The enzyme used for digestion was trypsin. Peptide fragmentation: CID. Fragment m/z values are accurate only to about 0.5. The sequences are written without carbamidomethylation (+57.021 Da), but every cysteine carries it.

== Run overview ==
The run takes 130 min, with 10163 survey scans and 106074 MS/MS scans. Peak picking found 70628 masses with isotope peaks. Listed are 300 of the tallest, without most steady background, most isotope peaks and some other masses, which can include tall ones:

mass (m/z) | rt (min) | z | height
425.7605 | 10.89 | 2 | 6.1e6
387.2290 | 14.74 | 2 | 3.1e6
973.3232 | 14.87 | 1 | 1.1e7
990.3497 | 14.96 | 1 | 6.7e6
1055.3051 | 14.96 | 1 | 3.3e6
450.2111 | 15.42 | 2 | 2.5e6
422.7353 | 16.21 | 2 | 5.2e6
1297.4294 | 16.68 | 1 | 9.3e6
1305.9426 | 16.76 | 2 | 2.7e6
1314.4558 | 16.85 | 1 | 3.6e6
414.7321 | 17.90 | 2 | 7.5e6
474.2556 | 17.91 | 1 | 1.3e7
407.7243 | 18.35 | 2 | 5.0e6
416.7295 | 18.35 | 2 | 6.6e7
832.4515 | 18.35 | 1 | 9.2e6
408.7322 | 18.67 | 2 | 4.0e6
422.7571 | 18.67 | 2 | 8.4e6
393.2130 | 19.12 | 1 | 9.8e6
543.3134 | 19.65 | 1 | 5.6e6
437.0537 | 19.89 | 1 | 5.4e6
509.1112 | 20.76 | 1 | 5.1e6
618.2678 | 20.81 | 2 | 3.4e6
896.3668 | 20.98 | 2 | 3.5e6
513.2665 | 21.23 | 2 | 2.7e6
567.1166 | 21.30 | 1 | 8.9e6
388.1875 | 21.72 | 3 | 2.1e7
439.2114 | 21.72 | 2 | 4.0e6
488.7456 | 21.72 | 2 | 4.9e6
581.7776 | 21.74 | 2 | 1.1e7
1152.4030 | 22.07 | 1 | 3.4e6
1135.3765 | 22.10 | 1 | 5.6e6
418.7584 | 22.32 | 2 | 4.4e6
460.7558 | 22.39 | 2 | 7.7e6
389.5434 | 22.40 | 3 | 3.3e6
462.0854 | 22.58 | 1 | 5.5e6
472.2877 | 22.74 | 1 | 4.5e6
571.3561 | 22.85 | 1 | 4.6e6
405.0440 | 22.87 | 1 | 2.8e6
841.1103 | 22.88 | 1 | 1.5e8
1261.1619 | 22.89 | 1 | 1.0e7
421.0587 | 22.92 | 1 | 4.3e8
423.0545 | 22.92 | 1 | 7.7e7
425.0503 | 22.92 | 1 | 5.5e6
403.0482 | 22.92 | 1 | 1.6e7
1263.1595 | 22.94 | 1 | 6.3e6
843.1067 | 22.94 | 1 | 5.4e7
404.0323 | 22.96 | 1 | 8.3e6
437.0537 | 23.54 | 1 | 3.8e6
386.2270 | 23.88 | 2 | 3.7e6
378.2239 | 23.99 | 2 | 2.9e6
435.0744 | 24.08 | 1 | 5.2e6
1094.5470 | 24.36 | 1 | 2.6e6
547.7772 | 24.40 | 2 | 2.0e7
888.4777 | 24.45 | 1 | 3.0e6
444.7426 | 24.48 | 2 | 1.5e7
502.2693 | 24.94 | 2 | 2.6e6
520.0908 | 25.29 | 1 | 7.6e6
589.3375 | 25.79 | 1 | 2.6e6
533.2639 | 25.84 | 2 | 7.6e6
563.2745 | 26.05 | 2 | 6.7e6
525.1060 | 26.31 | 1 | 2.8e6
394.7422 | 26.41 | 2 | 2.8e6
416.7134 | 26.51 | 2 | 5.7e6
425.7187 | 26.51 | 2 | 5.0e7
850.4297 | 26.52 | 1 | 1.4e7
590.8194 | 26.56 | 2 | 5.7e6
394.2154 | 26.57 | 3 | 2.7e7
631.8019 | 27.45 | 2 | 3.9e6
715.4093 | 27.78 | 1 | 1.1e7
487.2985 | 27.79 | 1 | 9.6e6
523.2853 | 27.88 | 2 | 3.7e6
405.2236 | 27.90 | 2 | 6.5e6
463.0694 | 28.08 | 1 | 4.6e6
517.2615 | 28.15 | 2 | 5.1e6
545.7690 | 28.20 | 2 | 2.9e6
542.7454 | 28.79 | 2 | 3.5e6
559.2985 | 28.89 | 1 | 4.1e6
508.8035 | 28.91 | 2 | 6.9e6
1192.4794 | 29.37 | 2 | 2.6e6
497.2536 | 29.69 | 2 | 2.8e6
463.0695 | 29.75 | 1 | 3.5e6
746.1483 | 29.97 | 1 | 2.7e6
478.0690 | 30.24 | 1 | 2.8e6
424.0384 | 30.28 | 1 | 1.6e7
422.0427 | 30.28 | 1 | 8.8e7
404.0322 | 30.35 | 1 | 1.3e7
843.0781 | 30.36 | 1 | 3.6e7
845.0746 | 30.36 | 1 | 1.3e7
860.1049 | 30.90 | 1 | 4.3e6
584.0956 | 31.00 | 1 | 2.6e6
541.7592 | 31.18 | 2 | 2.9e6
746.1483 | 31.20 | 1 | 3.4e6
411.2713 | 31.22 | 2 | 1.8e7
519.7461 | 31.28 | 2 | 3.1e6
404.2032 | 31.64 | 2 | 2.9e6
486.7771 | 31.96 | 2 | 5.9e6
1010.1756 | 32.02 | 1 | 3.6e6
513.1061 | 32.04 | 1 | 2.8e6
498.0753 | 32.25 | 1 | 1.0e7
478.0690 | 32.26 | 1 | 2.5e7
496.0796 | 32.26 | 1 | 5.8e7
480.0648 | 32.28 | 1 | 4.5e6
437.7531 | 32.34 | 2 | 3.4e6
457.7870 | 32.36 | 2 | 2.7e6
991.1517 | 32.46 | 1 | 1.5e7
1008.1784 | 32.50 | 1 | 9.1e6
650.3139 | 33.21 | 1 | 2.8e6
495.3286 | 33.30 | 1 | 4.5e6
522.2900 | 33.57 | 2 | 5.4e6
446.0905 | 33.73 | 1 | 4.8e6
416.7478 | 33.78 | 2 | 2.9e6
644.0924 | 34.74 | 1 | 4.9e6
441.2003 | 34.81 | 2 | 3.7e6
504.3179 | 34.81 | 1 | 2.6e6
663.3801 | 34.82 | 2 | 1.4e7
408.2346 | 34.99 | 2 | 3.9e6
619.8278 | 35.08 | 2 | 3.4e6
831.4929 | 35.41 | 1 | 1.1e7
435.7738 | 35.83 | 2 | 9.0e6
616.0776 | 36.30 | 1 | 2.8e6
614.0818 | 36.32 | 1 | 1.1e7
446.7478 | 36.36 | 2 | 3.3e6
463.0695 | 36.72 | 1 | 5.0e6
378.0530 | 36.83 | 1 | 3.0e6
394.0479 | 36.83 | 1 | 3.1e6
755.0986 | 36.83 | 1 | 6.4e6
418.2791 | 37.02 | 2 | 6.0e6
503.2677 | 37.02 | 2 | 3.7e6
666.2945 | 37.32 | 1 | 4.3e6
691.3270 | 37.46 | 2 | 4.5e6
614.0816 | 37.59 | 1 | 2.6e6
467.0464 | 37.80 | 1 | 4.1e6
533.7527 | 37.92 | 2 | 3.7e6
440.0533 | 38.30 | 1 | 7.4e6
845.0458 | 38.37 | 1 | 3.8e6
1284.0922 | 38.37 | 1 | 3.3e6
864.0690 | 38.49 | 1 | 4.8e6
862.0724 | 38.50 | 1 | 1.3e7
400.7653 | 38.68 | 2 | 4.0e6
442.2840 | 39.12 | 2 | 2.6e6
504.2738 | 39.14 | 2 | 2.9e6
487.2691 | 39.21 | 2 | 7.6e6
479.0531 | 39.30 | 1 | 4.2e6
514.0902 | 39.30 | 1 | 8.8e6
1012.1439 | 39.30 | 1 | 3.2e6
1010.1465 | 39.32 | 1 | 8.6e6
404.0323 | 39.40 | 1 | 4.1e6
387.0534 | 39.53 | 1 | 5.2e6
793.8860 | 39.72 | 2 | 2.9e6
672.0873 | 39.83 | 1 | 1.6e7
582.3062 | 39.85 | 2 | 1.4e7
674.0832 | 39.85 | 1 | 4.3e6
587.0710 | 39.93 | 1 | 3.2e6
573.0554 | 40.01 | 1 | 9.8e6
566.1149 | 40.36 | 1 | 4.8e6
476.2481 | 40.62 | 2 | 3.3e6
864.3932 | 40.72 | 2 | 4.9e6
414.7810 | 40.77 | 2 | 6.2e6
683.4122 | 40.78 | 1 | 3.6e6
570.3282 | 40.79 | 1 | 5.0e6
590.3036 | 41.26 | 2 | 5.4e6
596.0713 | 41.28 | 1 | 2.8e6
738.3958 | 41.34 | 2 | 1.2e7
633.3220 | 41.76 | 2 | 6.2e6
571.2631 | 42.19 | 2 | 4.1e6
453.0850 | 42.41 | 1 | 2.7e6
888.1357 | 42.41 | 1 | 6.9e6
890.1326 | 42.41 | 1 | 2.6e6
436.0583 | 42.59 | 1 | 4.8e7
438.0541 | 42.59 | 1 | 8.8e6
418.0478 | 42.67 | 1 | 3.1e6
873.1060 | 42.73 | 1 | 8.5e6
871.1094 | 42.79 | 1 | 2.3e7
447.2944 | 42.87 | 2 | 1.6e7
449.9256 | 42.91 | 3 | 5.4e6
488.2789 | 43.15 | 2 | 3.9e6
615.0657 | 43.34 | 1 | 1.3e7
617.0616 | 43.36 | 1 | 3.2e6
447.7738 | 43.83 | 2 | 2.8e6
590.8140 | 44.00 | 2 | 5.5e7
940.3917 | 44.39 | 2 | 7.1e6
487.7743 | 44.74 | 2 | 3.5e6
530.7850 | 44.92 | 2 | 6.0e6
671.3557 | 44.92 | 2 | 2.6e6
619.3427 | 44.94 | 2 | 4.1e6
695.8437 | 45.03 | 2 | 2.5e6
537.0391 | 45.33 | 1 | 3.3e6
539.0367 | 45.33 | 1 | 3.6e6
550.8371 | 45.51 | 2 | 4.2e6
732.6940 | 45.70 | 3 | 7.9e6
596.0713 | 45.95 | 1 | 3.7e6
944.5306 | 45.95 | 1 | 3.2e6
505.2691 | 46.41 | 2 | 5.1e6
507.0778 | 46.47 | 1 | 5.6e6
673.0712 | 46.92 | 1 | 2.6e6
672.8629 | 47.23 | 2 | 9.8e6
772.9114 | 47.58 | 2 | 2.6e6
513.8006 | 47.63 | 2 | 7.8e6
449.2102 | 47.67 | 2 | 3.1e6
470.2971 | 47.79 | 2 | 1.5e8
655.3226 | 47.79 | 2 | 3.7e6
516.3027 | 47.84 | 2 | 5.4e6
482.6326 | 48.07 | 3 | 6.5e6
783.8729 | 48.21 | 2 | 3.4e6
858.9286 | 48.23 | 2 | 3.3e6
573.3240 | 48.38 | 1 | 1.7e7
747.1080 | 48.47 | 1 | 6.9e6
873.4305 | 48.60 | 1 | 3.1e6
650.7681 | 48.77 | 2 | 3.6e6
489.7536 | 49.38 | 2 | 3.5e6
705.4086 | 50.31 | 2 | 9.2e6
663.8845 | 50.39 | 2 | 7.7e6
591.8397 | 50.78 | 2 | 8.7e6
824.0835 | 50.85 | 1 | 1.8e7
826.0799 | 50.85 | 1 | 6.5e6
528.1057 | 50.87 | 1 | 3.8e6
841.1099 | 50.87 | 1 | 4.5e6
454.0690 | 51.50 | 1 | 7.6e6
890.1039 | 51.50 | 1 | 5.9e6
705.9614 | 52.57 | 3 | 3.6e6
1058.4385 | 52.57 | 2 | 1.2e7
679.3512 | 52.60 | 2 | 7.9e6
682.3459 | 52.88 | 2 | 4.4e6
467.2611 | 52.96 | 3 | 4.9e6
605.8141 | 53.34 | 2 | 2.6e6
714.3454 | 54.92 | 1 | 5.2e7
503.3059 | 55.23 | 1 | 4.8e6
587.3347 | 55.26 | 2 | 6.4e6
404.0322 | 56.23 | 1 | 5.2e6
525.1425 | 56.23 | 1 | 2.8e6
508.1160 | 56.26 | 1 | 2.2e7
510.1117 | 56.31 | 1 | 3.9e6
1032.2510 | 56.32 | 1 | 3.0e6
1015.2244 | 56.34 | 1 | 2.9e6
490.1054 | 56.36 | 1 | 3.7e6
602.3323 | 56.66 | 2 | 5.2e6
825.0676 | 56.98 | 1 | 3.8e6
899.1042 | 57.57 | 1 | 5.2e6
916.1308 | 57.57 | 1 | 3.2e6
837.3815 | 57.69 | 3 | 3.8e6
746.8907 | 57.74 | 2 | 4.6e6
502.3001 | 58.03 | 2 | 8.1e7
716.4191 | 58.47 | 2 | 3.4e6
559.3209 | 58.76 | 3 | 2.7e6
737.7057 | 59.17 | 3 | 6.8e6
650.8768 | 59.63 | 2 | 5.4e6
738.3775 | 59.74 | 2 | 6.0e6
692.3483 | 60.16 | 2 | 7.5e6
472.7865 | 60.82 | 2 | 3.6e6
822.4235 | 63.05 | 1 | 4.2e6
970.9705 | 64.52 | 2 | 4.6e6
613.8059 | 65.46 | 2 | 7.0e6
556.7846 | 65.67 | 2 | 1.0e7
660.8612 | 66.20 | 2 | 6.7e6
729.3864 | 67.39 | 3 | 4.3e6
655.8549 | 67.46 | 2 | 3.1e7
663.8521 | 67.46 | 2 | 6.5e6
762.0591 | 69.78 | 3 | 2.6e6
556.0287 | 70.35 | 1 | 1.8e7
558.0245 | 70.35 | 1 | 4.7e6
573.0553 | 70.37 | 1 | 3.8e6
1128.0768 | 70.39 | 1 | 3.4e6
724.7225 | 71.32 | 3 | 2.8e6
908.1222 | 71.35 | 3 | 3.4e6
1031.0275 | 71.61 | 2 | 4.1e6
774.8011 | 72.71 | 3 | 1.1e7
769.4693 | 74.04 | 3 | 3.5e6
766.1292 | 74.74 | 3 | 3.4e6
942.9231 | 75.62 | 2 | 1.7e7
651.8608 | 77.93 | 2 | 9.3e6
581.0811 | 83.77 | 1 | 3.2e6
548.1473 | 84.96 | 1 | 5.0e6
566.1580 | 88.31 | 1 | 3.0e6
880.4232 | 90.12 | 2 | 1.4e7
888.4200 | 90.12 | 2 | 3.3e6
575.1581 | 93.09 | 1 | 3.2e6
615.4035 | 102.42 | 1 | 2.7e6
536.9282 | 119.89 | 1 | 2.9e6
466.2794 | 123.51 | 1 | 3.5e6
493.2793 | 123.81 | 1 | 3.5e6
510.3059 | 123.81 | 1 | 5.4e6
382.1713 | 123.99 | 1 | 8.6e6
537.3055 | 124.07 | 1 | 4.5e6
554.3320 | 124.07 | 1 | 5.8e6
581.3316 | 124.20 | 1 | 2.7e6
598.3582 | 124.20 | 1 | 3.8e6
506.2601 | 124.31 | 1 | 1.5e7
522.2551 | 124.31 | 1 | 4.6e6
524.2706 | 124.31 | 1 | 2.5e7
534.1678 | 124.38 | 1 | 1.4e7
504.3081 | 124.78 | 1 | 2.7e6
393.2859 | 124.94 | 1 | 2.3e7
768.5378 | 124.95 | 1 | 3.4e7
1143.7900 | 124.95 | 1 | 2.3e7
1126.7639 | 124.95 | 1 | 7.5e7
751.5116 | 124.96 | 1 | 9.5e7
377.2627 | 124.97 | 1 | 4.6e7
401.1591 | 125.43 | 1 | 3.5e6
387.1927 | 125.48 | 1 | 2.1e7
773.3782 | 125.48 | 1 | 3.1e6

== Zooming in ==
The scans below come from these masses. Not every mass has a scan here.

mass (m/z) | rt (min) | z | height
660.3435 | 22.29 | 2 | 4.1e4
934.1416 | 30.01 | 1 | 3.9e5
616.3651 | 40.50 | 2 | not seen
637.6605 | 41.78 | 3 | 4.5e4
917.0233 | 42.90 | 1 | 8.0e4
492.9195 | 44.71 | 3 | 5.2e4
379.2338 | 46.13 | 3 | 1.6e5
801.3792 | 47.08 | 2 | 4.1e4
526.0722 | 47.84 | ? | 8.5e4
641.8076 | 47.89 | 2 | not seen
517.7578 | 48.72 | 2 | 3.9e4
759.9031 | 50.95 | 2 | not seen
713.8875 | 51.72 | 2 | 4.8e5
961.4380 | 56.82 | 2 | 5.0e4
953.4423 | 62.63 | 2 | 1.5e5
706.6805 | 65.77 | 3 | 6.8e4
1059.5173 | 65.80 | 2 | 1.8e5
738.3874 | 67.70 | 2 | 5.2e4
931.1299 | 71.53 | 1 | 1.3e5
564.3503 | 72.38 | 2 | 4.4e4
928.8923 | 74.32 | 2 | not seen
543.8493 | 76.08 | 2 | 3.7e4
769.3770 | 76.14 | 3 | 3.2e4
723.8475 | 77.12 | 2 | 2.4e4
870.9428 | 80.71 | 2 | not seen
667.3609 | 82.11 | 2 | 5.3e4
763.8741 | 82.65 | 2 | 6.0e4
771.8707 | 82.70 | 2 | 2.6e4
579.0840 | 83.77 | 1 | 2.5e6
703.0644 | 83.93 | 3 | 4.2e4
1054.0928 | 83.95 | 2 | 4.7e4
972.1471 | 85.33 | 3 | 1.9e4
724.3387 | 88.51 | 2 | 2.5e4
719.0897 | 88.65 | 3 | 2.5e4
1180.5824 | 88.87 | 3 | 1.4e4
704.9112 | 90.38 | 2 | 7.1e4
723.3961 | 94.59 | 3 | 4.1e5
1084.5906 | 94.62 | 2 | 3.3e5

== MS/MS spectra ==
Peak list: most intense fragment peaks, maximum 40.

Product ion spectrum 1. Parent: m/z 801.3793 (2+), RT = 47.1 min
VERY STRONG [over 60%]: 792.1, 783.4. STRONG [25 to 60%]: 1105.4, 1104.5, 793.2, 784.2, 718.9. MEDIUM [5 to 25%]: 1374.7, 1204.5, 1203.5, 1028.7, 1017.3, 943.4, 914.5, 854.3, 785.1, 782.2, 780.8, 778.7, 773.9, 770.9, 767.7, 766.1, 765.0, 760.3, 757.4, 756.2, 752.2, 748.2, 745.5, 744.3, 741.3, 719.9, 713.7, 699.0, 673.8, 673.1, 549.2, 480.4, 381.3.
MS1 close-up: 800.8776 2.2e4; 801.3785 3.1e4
First choice: QVGLVSYNYEEDGK via the M+1 peak (prob. 0.90)
Assigned peaks: y7 at 854.3, y8 at 1017.3, y9 at 1104.5, y10 at 1203.5, b4-NH3 at 381.3, b5-NH3 at 480.4, precursor-H2O++ at 792.1, y10 M+1 at 1204.5

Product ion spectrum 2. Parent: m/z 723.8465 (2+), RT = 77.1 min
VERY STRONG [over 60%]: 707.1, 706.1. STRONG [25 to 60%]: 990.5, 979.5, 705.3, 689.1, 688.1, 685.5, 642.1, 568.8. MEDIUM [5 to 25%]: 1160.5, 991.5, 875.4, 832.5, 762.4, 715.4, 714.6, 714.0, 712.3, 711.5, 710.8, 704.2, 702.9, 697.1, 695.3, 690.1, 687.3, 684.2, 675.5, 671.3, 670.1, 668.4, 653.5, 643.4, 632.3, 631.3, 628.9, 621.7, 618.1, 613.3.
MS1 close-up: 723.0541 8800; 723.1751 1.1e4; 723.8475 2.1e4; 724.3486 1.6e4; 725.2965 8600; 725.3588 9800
First choice: NGDGIDLMDDILR (prob. 0.90)
Assigned peaks: y5 at 631.3, y6 at 762.4, y7 at 875.4, y8 at 990.5, y10 at 1160.5, y5-H2O at 613.3, y8 M+1 at 991.5

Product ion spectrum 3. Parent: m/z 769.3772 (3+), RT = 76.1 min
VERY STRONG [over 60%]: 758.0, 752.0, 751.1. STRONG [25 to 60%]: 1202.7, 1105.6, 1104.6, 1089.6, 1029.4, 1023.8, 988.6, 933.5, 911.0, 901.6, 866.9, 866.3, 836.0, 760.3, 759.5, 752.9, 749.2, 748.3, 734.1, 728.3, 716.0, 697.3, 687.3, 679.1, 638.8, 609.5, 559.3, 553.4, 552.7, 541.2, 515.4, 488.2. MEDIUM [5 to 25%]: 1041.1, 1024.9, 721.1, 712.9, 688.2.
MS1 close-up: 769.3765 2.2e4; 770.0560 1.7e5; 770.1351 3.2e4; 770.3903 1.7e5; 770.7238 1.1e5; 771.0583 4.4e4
First choice: FLTPNEEGVSMAPLALMNQDK via the M+1 peak (prob. 0.60)
Assigned peaks: y6 at 748.3, y9 at 1029.4, y9++ at 515.4, y16++ at 866.9, b12++ at 638.8, b13++ at 687.3, b16++ at 836.0, b17++ at 901.6

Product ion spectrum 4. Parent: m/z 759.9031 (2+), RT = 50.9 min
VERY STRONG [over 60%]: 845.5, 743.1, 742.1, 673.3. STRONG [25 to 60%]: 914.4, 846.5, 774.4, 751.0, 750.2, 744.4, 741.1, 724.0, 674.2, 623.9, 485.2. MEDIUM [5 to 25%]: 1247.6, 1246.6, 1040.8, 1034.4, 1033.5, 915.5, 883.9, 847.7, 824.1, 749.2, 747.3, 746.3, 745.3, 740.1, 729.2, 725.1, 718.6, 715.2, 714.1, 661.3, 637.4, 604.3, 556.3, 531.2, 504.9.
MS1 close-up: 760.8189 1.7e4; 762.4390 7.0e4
First choice: VLEYVGLAPEGSQR via the M+1 peak (prob. 0.85)
Assigned peaks: y6 at 673.3, y7 at 744.4, y9 at 914.4, b5 at 604.3, b6 at 661.3, b7 at 774.4, b8 at 845.5, precursor-H2O++ at 750.2, y6 M+1 at 674.2, y7 M+1 at 745.3, b8 M+1 at 846.5, y9 M+1 at 915.5

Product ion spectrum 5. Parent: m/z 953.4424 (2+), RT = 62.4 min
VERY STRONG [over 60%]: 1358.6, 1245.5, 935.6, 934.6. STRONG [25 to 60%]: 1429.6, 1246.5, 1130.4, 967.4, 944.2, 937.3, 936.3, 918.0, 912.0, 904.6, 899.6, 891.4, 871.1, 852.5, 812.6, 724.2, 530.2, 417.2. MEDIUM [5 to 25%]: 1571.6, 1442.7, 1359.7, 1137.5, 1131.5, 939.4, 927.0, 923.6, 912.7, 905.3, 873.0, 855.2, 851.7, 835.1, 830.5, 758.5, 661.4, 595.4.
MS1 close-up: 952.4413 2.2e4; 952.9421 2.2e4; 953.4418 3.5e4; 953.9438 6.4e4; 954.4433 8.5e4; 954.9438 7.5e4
First choice: LSYIALDYDQEMETSK (prob. 0.99)
Assigned peaks: y5 at 595.4, y6 at 724.2, y7 at 852.5, y8 at 967.4, y9 at 1130.4, y10 at 1245.5, y11 at 1358.6, y12 at 1429.6, b6 at 661.4, b8 at 939.4, b12 at 1442.7, b13 at 1571.6, b5-H2O at 530.2, b7-H2O at 758.5, y9 M+1 at 1131.5, y10 M+1 at 1246.5, y11 M+1 at 1359.7

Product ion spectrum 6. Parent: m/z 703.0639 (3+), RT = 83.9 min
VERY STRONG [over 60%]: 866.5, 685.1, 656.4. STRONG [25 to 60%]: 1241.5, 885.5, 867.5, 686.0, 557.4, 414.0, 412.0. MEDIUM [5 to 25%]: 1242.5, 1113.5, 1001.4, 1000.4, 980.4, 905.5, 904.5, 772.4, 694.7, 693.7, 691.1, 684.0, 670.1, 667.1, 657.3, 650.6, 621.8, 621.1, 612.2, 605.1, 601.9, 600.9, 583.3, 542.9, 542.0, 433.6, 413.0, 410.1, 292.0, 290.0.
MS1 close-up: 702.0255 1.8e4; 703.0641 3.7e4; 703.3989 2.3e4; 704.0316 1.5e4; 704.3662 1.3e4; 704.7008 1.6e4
First choice: YAPPTELLDLQPLPVTALR (prob. 0.90)
Assigned peaks: y6 at 656.4, y8 at 866.5, b7 at 772.4, b8 at 885.5, b9 at 1000.4, b10 at 1113.5, b10++ at 557.4, b11 at 1241.5, b11++ at 621.8, b12++ at 670.1, y11++ or b11-H2O++ at 612.2, y6 M+1 at 657.3, y8 M+1 at 867.5, b9 M+1 at 1001.4, b11 M+1 at 1242.5

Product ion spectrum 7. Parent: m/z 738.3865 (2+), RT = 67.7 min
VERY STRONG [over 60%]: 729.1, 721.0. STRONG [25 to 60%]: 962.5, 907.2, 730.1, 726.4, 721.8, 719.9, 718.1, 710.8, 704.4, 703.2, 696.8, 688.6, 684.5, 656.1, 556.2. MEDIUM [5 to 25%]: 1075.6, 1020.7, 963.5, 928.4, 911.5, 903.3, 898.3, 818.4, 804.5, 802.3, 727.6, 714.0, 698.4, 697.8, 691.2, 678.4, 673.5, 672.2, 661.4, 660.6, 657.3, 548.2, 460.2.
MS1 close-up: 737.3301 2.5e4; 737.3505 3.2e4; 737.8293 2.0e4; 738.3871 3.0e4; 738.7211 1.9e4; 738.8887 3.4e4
First choice: AGNTGIAVMLFEPR (prob. 0.90)
Assigned peaks: y4 at 548.2, y5 at 661.4, y8 at 962.5, y13++ at 703.2, b10 at 928.4, b10-NH3 at 911.5, y9 or b11 at 1075.6, precursor-H2O++ at 729.1, y8 M+1 at 963.5

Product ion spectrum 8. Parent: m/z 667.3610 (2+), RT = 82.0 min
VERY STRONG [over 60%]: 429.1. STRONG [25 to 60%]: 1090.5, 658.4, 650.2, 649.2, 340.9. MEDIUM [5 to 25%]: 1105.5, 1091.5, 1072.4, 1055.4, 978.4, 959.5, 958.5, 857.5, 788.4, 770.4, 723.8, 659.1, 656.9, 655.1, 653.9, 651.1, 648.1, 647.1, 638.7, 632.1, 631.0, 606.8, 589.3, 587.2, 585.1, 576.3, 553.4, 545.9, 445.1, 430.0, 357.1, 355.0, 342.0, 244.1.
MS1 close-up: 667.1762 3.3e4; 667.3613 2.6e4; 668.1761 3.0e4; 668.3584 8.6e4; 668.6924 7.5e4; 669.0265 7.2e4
First choice: DIFTSINWIPK (prob. 0.99)
Assigned peaks: y2 at 244.1, y3 at 357.1, y6 at 770.4, y7 at 857.5, y7++ at 429.1, y8 at 958.5, y9 at 1105.5, y9++ at 553.4, b9 at 1090.5, b9-H2O at 1072.4, precursor-H2O++ at 658.4, b9 M+1 at 1091.5

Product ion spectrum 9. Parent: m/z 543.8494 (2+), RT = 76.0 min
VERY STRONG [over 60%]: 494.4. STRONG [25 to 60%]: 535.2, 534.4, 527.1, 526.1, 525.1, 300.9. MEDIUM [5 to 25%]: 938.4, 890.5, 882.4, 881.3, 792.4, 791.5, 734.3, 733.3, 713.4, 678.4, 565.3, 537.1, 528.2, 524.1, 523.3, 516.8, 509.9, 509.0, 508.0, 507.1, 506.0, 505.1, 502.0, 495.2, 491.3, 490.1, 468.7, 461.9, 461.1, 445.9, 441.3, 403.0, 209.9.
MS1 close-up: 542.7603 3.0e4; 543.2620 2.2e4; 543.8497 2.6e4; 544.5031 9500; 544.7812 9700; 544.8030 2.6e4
First choice: VPVLLSFLAK (prob. 0.99)
Assigned peaks: y5 at 565.3, y6 at 678.4, y7 at 791.5, y8 at 890.5, y8++ at 445.9, y9++ at 494.4, precursor-H2O++ at 535.2, y7 M+1 at 792.4

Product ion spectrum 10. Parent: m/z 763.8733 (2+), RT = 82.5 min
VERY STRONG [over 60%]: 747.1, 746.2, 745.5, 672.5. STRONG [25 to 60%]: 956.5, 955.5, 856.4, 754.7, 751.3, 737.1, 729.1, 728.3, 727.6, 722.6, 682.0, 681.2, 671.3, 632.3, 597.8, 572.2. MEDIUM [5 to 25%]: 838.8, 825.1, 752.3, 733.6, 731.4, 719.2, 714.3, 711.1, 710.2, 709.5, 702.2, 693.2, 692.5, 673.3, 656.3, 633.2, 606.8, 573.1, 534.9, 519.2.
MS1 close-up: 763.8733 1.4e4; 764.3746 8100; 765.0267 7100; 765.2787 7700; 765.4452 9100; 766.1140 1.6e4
First choice: QVVTEVAEVTSSMF (prob. 0.90)
Assigned peaks: y5 at 572.2, y6 at 671.3, b6 at 656.3, b8 at 856.4, b9 at 955.5, b7-H2O at 709.5, precursor-H2O++ at 754.7, y5 M+1 at 573.1, b9 M+1 at 956.5

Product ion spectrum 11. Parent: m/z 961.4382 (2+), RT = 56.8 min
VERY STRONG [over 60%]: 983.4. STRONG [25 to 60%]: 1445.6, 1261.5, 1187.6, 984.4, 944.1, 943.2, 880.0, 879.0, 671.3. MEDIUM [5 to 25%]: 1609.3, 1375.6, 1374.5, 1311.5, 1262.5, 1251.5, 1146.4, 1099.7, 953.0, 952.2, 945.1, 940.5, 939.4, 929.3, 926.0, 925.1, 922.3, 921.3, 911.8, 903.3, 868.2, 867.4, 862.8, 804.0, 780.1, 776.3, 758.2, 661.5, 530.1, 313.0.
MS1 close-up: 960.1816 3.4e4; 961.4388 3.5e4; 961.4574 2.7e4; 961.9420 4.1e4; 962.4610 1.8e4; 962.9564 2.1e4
Compared with scan 5, this peptide measures about 15.99 Da heavier. Shared peaks include that scan's b6 and b8. Moved by the same mass: that scan's y7 to 868.2, y8 to 983.4, y9 to 1146.4, y10 to 1261.5, y11 to 1374.5.
First choice: LSYIALDYDQEM[Oxidation]ETSK (prob. 0.99)
Assigned peaks: y7 at 868.2, y8 at 983.4, y9 at 1146.4, y10 at 1261.5, y11 at 1374.5, y12 at 1445.6, y13++ at 780.1, b6 at 661.5, b7 at 776.3, b8 at 939.4, b11 at 1311.5, b5-H2O at 530.1, b7-H2O at 758.2, precursor-H2O++ at 952.2, b8 M+1 at 940.5, y8 M+1 at 984.4, y10 M+1 at 1262.5, y11 M+1 at 1375.6

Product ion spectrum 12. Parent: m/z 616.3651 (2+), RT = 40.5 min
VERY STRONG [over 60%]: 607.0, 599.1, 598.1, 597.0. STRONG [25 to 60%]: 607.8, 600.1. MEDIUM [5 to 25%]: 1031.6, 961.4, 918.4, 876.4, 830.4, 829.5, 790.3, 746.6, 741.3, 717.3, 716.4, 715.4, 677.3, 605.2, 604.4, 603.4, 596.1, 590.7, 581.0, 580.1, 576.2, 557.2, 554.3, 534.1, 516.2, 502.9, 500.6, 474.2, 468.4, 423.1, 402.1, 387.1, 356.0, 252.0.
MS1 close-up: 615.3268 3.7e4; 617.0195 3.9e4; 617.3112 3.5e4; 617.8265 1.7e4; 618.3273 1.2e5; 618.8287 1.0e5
First choice: KALGALPLYER via the M+1 peak (prob. 0.99)
Assigned peaks: y4 at 580.1, y5 at 677.3, y6 at 790.3, y8 at 918.4, y9 at 1031.6, y9++ at 516.2, b6 at 554.3, precursor-H2O++ at 607.0

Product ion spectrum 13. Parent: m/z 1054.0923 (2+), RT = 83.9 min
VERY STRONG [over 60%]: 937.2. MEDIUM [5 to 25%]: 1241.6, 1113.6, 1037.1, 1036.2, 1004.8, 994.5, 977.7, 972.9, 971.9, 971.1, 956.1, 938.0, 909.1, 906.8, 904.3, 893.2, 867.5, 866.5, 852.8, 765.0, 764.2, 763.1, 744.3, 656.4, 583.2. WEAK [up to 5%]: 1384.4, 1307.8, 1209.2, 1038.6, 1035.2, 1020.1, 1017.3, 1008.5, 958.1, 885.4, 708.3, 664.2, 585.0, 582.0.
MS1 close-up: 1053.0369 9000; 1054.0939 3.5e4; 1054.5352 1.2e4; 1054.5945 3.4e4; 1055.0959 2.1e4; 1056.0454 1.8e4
Same neutral mass as scan 6, in a different charge state and at about the same time. Recurring here: scan 6's b8, b10, b11, y6 and y8.
First choice: YAPPTELLDLQPLPVTALR (prob. 0.90)
Assigned peaks: y6 at 656.4, y8 at 866.5, y9 at 994.5, y17++ at 937.2, b8 at 885.4, b10 at 1113.6, b11 at 1241.6, a7 at 744.3

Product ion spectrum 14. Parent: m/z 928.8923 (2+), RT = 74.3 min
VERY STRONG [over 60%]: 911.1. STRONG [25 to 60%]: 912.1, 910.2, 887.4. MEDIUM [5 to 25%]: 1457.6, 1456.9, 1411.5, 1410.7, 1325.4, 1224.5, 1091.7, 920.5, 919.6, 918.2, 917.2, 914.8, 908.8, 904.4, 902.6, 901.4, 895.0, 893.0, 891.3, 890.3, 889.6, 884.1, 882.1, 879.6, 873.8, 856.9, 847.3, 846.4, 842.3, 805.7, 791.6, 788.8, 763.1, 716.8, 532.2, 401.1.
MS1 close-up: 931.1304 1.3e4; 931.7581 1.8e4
First choice: DPAYWESAEEFMPER (prob. 0.90)
Assigned peaks: y3 at 401.1, y4 at 532.2, y10 at 1224.5, y11 at 1410.7, b11 at 1325.4

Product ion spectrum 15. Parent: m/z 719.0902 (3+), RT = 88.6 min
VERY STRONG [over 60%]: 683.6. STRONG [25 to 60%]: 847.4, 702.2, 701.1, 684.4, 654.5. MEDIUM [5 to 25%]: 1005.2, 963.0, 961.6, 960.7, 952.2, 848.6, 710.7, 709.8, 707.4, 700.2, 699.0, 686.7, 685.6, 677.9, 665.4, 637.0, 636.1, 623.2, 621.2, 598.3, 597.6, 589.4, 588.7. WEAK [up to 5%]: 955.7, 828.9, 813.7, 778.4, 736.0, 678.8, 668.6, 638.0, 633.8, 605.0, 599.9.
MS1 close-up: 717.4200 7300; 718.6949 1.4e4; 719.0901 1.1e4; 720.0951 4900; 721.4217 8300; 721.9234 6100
First choice: LVAGGLAGAIAQTAIYPIDLVK via the M+1 peak (prob. 0.60)
Assigned peaks: y7 at 847.4, y8 at 960.7, b15++ at 654.5, b16++ at 736.0, y7 M+1 at 848.6, y8 M+1 at 961.6

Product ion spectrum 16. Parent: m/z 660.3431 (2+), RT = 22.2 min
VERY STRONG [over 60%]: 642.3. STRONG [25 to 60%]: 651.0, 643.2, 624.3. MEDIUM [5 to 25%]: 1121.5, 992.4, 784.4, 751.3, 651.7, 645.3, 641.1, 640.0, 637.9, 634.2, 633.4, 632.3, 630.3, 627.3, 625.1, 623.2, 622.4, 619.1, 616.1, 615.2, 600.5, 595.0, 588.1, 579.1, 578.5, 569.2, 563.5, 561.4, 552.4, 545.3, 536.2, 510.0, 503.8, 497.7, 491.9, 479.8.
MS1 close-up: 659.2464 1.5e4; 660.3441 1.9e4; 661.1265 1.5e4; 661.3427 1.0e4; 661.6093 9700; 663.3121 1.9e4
First choice: VVEQLQSGSASSK (prob. 0.90)
Assigned peaks: y6 at 536.2, y7 at 623.2, y8 at 751.3, y10 at 992.4, y11 at 1121.5, y11++ at 561.4, b5 at 569.2, b7 at 784.4

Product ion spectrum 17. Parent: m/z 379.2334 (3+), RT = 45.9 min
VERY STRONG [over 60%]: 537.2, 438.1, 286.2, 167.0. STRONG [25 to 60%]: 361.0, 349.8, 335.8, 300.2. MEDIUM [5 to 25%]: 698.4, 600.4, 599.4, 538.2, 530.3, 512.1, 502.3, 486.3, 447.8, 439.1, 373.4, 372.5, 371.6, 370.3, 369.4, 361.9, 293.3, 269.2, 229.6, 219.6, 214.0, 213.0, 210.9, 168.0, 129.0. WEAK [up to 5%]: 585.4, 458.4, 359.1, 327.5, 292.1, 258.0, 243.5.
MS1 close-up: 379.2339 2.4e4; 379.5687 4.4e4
First choice: IKFPLVYQK (prob. 0.75)
Assigned peaks: y3 at 438.1, y3++ at 219.6, y4 at 537.2, y4++ at 269.2, y7++ at 447.8, y8++ at 512.1, b4 at 486.3, b4++ at 243.5, b5 at 599.4, b5++ at 300.2, b6 at 698.4, b6++ at 349.8, y2-NH3 at 258.0, precursor-H2O+++ at 373.4, y3 M+1 at 439.1, y4 M+1 at 538.2, b5 M+1 at 600.4

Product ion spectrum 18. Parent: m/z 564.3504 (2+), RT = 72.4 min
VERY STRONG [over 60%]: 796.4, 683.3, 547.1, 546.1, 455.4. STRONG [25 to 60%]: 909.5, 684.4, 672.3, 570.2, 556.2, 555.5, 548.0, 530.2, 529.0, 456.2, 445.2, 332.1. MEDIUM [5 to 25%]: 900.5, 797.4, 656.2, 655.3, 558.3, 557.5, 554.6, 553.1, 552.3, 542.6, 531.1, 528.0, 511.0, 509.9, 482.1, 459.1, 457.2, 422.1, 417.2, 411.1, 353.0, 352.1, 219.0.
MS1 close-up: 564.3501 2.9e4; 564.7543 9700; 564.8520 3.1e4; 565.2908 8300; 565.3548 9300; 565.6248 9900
First choice: FALLLNPLAR (prob. 0.99)
Assigned peaks: y5 at 570.2, y6 at 683.3, y7 at 796.4, y8 at 909.5, y8++ at 455.4, b2 at 219.0, b3 at 332.1, b4 at 445.2, b5 at 558.3, b6 at 672.3, b6-NH3 at 655.3, a4 at 417.2, precursor-H2O++ at 555.5, y6 M+1 at 684.4, y7 M+1 at 797.4

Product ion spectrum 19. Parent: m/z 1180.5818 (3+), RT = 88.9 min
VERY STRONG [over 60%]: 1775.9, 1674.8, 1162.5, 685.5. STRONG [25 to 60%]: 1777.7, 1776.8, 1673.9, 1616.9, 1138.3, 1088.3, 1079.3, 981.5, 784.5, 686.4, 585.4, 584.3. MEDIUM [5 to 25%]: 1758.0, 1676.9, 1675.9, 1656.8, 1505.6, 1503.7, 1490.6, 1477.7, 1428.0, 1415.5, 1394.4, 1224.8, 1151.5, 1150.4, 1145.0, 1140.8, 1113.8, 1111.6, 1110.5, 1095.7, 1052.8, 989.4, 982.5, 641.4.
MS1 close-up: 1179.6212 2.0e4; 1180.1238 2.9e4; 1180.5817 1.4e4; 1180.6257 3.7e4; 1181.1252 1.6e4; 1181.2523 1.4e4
First choice: FWETQPVGQFGDVADVSLPDGAIEPPSPLSEVR (prob. 0.60)
Assigned peaks: y9 at 981.5, y10 at 1110.5, y19++ or b18++ at 989.4, y9 M+1 at 982.5

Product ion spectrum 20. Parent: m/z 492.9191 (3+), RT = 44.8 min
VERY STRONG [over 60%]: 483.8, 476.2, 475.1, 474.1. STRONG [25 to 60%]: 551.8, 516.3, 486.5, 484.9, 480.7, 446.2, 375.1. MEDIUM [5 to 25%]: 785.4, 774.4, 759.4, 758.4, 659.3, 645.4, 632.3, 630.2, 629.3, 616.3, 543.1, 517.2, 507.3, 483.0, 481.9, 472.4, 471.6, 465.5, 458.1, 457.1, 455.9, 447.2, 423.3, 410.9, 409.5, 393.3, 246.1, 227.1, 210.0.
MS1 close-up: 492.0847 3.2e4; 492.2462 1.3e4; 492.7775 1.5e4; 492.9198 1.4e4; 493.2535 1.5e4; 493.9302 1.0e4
First choice: RLEFIDADAAEAR (prob. 0.99)
Assigned peaks: y2 at 246.1, y3 at 375.1, y4 at 446.2, y5 at 517.2, y6 at 632.3, y8++ at 409.5, b5 at 659.3, b6 at 774.4, b7++ at 423.3, b8++ at 480.7, b9++ at 516.3, b10++ at 551.8, b11++ at 616.3, b9-H2O++ at 507.3, y4 M+1 at 447.2

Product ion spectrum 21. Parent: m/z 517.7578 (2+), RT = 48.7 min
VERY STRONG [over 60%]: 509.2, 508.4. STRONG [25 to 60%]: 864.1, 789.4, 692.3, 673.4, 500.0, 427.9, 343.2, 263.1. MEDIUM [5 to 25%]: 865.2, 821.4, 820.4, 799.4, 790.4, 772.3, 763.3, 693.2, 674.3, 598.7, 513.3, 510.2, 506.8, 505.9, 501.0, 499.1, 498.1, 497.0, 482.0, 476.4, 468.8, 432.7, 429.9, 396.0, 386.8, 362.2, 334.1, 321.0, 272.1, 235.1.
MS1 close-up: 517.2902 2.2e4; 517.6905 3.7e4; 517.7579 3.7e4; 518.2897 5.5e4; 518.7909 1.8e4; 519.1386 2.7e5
First choice: DFVCGLAPR (prob. 0.85)
Assigned peaks: y2 at 272.1, y3 at 343.2, y5 at 513.3, y6 at 673.4, y7 at 772.3, y7++ at 386.8, b2 at 263.1, b3 at 362.2, b6 at 692.3, b7 at 763.3, a2 at 235.1, a3 at 334.1, precursor-H2O++ at 509.2, b6 M+1 at 693.2

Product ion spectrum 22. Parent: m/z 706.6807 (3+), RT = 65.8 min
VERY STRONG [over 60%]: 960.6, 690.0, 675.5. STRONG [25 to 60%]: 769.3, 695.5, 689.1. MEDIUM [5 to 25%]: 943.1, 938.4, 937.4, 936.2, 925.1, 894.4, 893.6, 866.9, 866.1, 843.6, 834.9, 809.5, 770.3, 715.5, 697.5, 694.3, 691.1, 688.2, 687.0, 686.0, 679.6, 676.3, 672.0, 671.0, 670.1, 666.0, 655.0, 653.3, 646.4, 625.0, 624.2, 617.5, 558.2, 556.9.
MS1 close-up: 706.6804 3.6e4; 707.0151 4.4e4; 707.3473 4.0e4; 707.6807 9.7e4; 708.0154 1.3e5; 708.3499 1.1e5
First choice: YTEEFVPADEGAYTIVVSK (prob. 0.90)
Assigned peaks: y6 at 646.4, y7 at 809.5, y13++ at 675.5, b5 at 670.1, b6 at 769.3, b16++ at 893.6, b17++ at 943.1, b8 or y9 at 937.4, b6 M+1 at 770.3

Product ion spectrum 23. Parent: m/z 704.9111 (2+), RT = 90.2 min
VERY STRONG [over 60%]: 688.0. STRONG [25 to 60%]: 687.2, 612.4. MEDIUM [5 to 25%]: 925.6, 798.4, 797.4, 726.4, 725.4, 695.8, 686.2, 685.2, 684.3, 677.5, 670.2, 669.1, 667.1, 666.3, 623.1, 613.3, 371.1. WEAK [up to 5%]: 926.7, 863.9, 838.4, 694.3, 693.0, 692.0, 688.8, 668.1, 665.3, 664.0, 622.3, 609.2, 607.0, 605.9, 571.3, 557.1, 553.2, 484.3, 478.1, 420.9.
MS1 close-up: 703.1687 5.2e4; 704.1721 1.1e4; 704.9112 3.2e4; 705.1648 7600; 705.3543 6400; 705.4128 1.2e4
First choice: [Acetyl]-AADALSIIPGAVLR (prob. 0.90)
Assigned peaks: y6 at 612.4, y7 at 725.4, y9 at 925.6, b4 at 371.1, b5 at 484.3, b6 at 571.3, b7 at 684.3, b8 at 797.4, b6-H2O at 553.2, b7-H2O at 666.3, precursor-H2O++ at 695.8, y6 M+1 at 613.3, b7-H2O M+1 at 667.1, y7 M+1 at 726.4, b8 M+1 at 798.4, y9 M+1 at 926.7

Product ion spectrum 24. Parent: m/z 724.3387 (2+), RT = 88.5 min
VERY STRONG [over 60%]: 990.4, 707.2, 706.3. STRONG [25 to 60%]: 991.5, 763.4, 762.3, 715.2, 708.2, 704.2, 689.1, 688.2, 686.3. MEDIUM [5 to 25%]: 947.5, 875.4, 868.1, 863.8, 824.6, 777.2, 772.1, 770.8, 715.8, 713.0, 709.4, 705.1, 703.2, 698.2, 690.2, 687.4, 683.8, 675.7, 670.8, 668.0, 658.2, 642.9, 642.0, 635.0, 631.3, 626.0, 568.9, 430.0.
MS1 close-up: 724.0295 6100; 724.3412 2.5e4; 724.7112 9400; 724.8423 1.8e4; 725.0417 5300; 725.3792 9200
Relative to scan 2, the neutral mass is about 0.98 Da heavier. The peaks in common include that scan's y5, y6, y7 and y8.
First choice: N[Deamidated]GDGIDLMDDILR (prob. 0.60)
Assigned peaks: y5 at 631.3, y6 at 762.3, y7 at 875.4, y8 at 990.4, b7 at 686.3, precursor-H2O++ at 715.2, y6 M+1 at 763.4, y8 M+1 at 991.5

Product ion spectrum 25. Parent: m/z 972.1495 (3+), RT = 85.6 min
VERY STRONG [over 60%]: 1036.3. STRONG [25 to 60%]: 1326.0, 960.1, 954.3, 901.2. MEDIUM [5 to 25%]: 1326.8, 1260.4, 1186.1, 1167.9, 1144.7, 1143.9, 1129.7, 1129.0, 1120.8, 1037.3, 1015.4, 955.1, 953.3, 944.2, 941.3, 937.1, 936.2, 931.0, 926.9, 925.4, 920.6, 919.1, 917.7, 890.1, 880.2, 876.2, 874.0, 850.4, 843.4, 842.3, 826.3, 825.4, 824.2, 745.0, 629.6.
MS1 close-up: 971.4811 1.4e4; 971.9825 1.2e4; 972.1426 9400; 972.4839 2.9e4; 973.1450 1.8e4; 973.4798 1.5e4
First choice: AQNTQLWPNLDADTSPENLLTTLNDK via the M+2 peak (prob. 0.55)
Assigned peaks: y8 at 917.7, y16++ at 874.0, y19++ at 1036.3, y20++ at 1129.0, y21++ at 1186.1, b7 at 842.3, b24++ at 1326.0, b7 M+1 at 843.4

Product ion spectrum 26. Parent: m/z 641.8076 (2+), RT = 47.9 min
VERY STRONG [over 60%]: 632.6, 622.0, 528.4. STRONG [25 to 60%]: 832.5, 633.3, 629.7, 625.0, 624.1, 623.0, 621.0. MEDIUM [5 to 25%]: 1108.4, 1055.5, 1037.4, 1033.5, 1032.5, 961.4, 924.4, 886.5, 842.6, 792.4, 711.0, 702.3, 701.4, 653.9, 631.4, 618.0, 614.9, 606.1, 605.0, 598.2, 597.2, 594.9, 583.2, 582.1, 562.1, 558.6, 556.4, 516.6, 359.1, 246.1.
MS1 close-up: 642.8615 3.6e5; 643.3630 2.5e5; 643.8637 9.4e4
First choice: SYAEMENVIAR (prob. 0.99)
Assigned peaks: y2 at 246.1, y3 at 359.1, y6 at 701.4, y7 at 832.5, y8 at 961.4, y9 at 1032.5, y10++ at 598.2, b5 at 582.1, b8 at 924.4, b9 at 1037.4, b10 at 1108.4, precursor-H2O++ at 632.6, y6 M+1 at 702.3, y9 M+1 at 1033.5

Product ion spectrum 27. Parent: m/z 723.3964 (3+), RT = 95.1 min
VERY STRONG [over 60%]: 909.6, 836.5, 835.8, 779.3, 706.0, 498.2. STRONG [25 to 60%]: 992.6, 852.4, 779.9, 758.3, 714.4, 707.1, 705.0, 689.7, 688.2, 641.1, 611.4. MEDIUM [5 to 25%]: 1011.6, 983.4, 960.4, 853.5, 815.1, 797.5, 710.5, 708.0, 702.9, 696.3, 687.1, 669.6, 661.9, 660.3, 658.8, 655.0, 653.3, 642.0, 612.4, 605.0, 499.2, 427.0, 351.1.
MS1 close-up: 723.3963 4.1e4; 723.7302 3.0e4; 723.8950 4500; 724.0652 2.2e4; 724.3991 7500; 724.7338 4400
First choice: AIAGAGVLSGYDQLQILFFGK (prob. 0.90)
Assigned peaks: y3 at 351.1, y4 at 498.2, y5 at 611.4, y7 at 852.4, y10++ at 605.0, y13++ at 758.3, y14++ at 815.1, y19++ at 992.6, b8 at 653.3, b10 at 797.5, b11 at 960.4, b14++ at 658.8, b16++ at 779.3, b17++ at 835.8, b18++ at 909.6, b20++ at 1011.6, b19++ or y19-H2O++ at 983.4, y4 M+1 at 499.2, y5 M+1 at 612.4, y7 M+1 at 853.5

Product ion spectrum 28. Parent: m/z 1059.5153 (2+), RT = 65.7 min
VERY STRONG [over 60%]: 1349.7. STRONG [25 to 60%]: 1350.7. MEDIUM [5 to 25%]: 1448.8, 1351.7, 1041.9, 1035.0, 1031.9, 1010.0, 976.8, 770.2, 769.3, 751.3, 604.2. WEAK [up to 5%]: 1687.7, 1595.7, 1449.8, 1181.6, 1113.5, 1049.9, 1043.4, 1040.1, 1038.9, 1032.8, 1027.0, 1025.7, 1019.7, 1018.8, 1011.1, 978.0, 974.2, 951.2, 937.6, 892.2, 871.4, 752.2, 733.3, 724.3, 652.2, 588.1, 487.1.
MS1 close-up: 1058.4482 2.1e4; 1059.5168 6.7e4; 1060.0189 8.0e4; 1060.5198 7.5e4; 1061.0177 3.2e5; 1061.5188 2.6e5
First choice: YTEEFVPADEGAYTIVVSK (prob. 0.90)
Assigned peaks: y13 at 1349.7, y14 at 1448.8, b6 at 769.3, b5-H2O at 652.2, b6-H2O at 751.3, b6-H2O M+1 at 752.2, b6 M+1 at 770.2, y13 M+1 at 1350.7, y14 M+1 at 1449.8

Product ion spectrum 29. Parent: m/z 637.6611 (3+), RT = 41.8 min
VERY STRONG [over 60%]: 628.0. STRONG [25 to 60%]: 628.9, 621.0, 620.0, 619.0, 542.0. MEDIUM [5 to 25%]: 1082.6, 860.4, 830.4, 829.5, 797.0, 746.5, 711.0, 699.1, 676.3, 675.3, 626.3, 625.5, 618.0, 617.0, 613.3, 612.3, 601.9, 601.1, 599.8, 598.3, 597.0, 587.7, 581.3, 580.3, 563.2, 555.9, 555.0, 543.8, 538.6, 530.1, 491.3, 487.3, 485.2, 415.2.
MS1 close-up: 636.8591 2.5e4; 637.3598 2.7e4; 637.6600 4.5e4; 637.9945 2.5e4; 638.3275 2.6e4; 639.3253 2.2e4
First choice: RPGDAAGGATDLPAGLATGSR (prob. 0.90)
Assigned peaks: y5 at 491.3, y9++ at 415.2, y12++ at 580.3, b7 at 625.5, b11++ at 485.2, b12 at 1082.6, b12++ at 542.0, b16++ at 711.0, b17++ at 746.5, b18++ at 797.0, y16-H2O++ at 699.1, b14-H2O++ at 617.0, y9 or y19++ at 829.5

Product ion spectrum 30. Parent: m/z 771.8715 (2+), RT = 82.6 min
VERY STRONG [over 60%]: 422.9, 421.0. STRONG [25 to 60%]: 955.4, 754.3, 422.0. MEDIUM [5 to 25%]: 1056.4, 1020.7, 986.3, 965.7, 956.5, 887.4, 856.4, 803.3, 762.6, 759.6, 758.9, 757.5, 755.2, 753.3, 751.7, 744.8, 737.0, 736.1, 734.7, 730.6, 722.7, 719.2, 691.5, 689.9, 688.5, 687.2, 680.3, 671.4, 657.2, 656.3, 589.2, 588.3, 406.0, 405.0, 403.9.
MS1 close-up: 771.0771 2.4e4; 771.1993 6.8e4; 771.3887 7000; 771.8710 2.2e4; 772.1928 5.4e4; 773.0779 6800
Against scan 10, the neutral mass is about 16.00 Da heavier. The peaks in common include scan 10's b6, b8 and b9. Moved by the same mass: that scan's y5 to 588.3, y6 to 687.2.
First choice: QVVTEVAEVTSSM[Oxidation]F (prob. 0.90)
Assigned peaks: y5 at 588.3, y6 at 687.2, y8 at 887.4, y9 at 986.3, b6 at 656.3, b8 at 856.4, b9 at 955.4, b10 at 1056.4, y5 M+1 at 589.2, b9 M+1 at 956.5

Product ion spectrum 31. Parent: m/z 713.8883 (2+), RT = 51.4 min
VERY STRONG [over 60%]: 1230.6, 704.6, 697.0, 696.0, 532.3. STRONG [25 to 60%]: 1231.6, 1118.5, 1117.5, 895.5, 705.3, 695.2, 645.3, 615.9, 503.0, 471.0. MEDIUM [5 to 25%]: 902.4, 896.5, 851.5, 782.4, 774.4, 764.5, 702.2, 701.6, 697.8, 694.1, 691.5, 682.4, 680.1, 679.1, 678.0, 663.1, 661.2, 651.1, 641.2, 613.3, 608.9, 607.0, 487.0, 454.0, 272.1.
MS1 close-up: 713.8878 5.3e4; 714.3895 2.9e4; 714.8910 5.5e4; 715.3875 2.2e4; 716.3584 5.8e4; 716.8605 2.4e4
First choice: PVLGGTQELPYPR (prob. 0.99)
Assigned peaks: y2 at 272.1, y4 at 532.3, y5 at 645.3, y6 at 774.4, y7 at 902.4, y10 at 1117.5, y11 at 1230.6, y11++ at 615.9, b8 at 782.4, b9 at 895.5, y11-H2O++ at 607.0, precursor-H2O++ at 704.6, b9 M+1 at 896.5, y10 M+1 at 1118.5, y11 M+1 at 1231.6

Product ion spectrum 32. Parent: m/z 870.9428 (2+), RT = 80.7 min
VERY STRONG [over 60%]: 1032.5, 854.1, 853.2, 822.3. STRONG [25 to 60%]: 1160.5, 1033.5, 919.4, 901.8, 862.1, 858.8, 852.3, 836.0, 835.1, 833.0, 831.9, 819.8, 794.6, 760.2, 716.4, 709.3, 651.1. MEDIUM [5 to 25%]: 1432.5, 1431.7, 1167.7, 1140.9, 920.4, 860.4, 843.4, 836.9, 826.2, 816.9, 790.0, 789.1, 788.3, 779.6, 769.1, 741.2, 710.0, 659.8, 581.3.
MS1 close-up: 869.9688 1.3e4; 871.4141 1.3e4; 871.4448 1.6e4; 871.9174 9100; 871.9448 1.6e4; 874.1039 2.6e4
First choice: LGAGEYQTVIGASAISGF (prob. 0.60)
Assigned peaks: y6 at 581.3, y8 at 709.3, y9 at 822.3, b9 at 919.4, b10 at 1032.5, b12 at 1160.5, b15 at 1431.7, precursor-H2O++ at 862.1, b9 M+1 at 920.4, b10 M+1 at 1033.5, b15 M+1 at 1432.5

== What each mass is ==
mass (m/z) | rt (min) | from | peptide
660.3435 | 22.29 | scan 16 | VVEQLQSGSASSK
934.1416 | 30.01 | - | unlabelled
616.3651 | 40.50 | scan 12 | KALGALPLYER via the M+1 peak
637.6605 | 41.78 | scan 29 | RPGDAAGGATDLPAGLATGSR
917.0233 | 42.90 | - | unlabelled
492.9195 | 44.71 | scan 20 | RLEFIDADAAEAR
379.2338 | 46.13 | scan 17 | IKFPLVYQK (uncertain)
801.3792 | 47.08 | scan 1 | QVGLVSYNYEEDGK via the M+1 peak
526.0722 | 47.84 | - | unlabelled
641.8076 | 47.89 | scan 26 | SYAEMENVIAR
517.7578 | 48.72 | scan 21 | DFVCGLAPR
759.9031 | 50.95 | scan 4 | VLEYVGLAPEGSQR via the M+1 peak
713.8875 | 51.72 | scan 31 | PVLGGTQELPYPR
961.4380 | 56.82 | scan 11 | LSYIALDYDQEM[Oxidation]ETSK
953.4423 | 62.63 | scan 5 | LSYIALDYDQEMETSK
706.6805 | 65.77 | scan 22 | YTEEFVPADEGAYTIVVSK
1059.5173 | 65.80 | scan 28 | YTEEFVPADEGAYTIVVSK
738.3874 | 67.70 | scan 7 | AGNTGIAVMLFEPR
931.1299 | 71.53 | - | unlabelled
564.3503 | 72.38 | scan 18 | FALLLNPLAR
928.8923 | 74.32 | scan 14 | DPAYWESAEEFMPER
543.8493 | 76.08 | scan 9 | VPVLLSFLAK
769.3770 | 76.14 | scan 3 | FLTPNEEGVSMAPLALMNQDK via the M+1 peak (uncertain)
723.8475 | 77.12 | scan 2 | NGDGIDLMDDILR
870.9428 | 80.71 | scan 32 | LGAGEYQTVIGASAISGF (uncertain)
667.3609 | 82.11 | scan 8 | DIFTSINWIPK
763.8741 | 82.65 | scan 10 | QVVTEVAEVTSSMF
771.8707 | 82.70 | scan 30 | QVVTEVAEVTSSM[Oxidation]F
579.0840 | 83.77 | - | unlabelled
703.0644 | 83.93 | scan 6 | YAPPTELLDLQPLPVTALR
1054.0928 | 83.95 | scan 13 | YAPPTELLDLQPLPVTALR
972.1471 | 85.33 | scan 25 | AQNTQLWPNLDADTSPENLLTTLNDK via the M+2 peak (uncertain)
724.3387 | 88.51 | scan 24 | N[Deamidated]GDGIDLMDDILR (uncertain)
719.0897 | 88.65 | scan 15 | LVAGGLAGAIAQTAIYPIDLVK via the M+1 peak (uncertain)
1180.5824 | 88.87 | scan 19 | FWETQPVGQFGDVADVSLPDGAIEPPSPLSEVR (uncertain)
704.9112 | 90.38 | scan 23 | [Acetyl]-AADALSIIPGAVLR
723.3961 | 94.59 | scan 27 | AIAGAGVLSGYDQLQILFFGK
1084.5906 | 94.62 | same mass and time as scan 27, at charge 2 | AIAGAGVLSGYDQLQILFFGK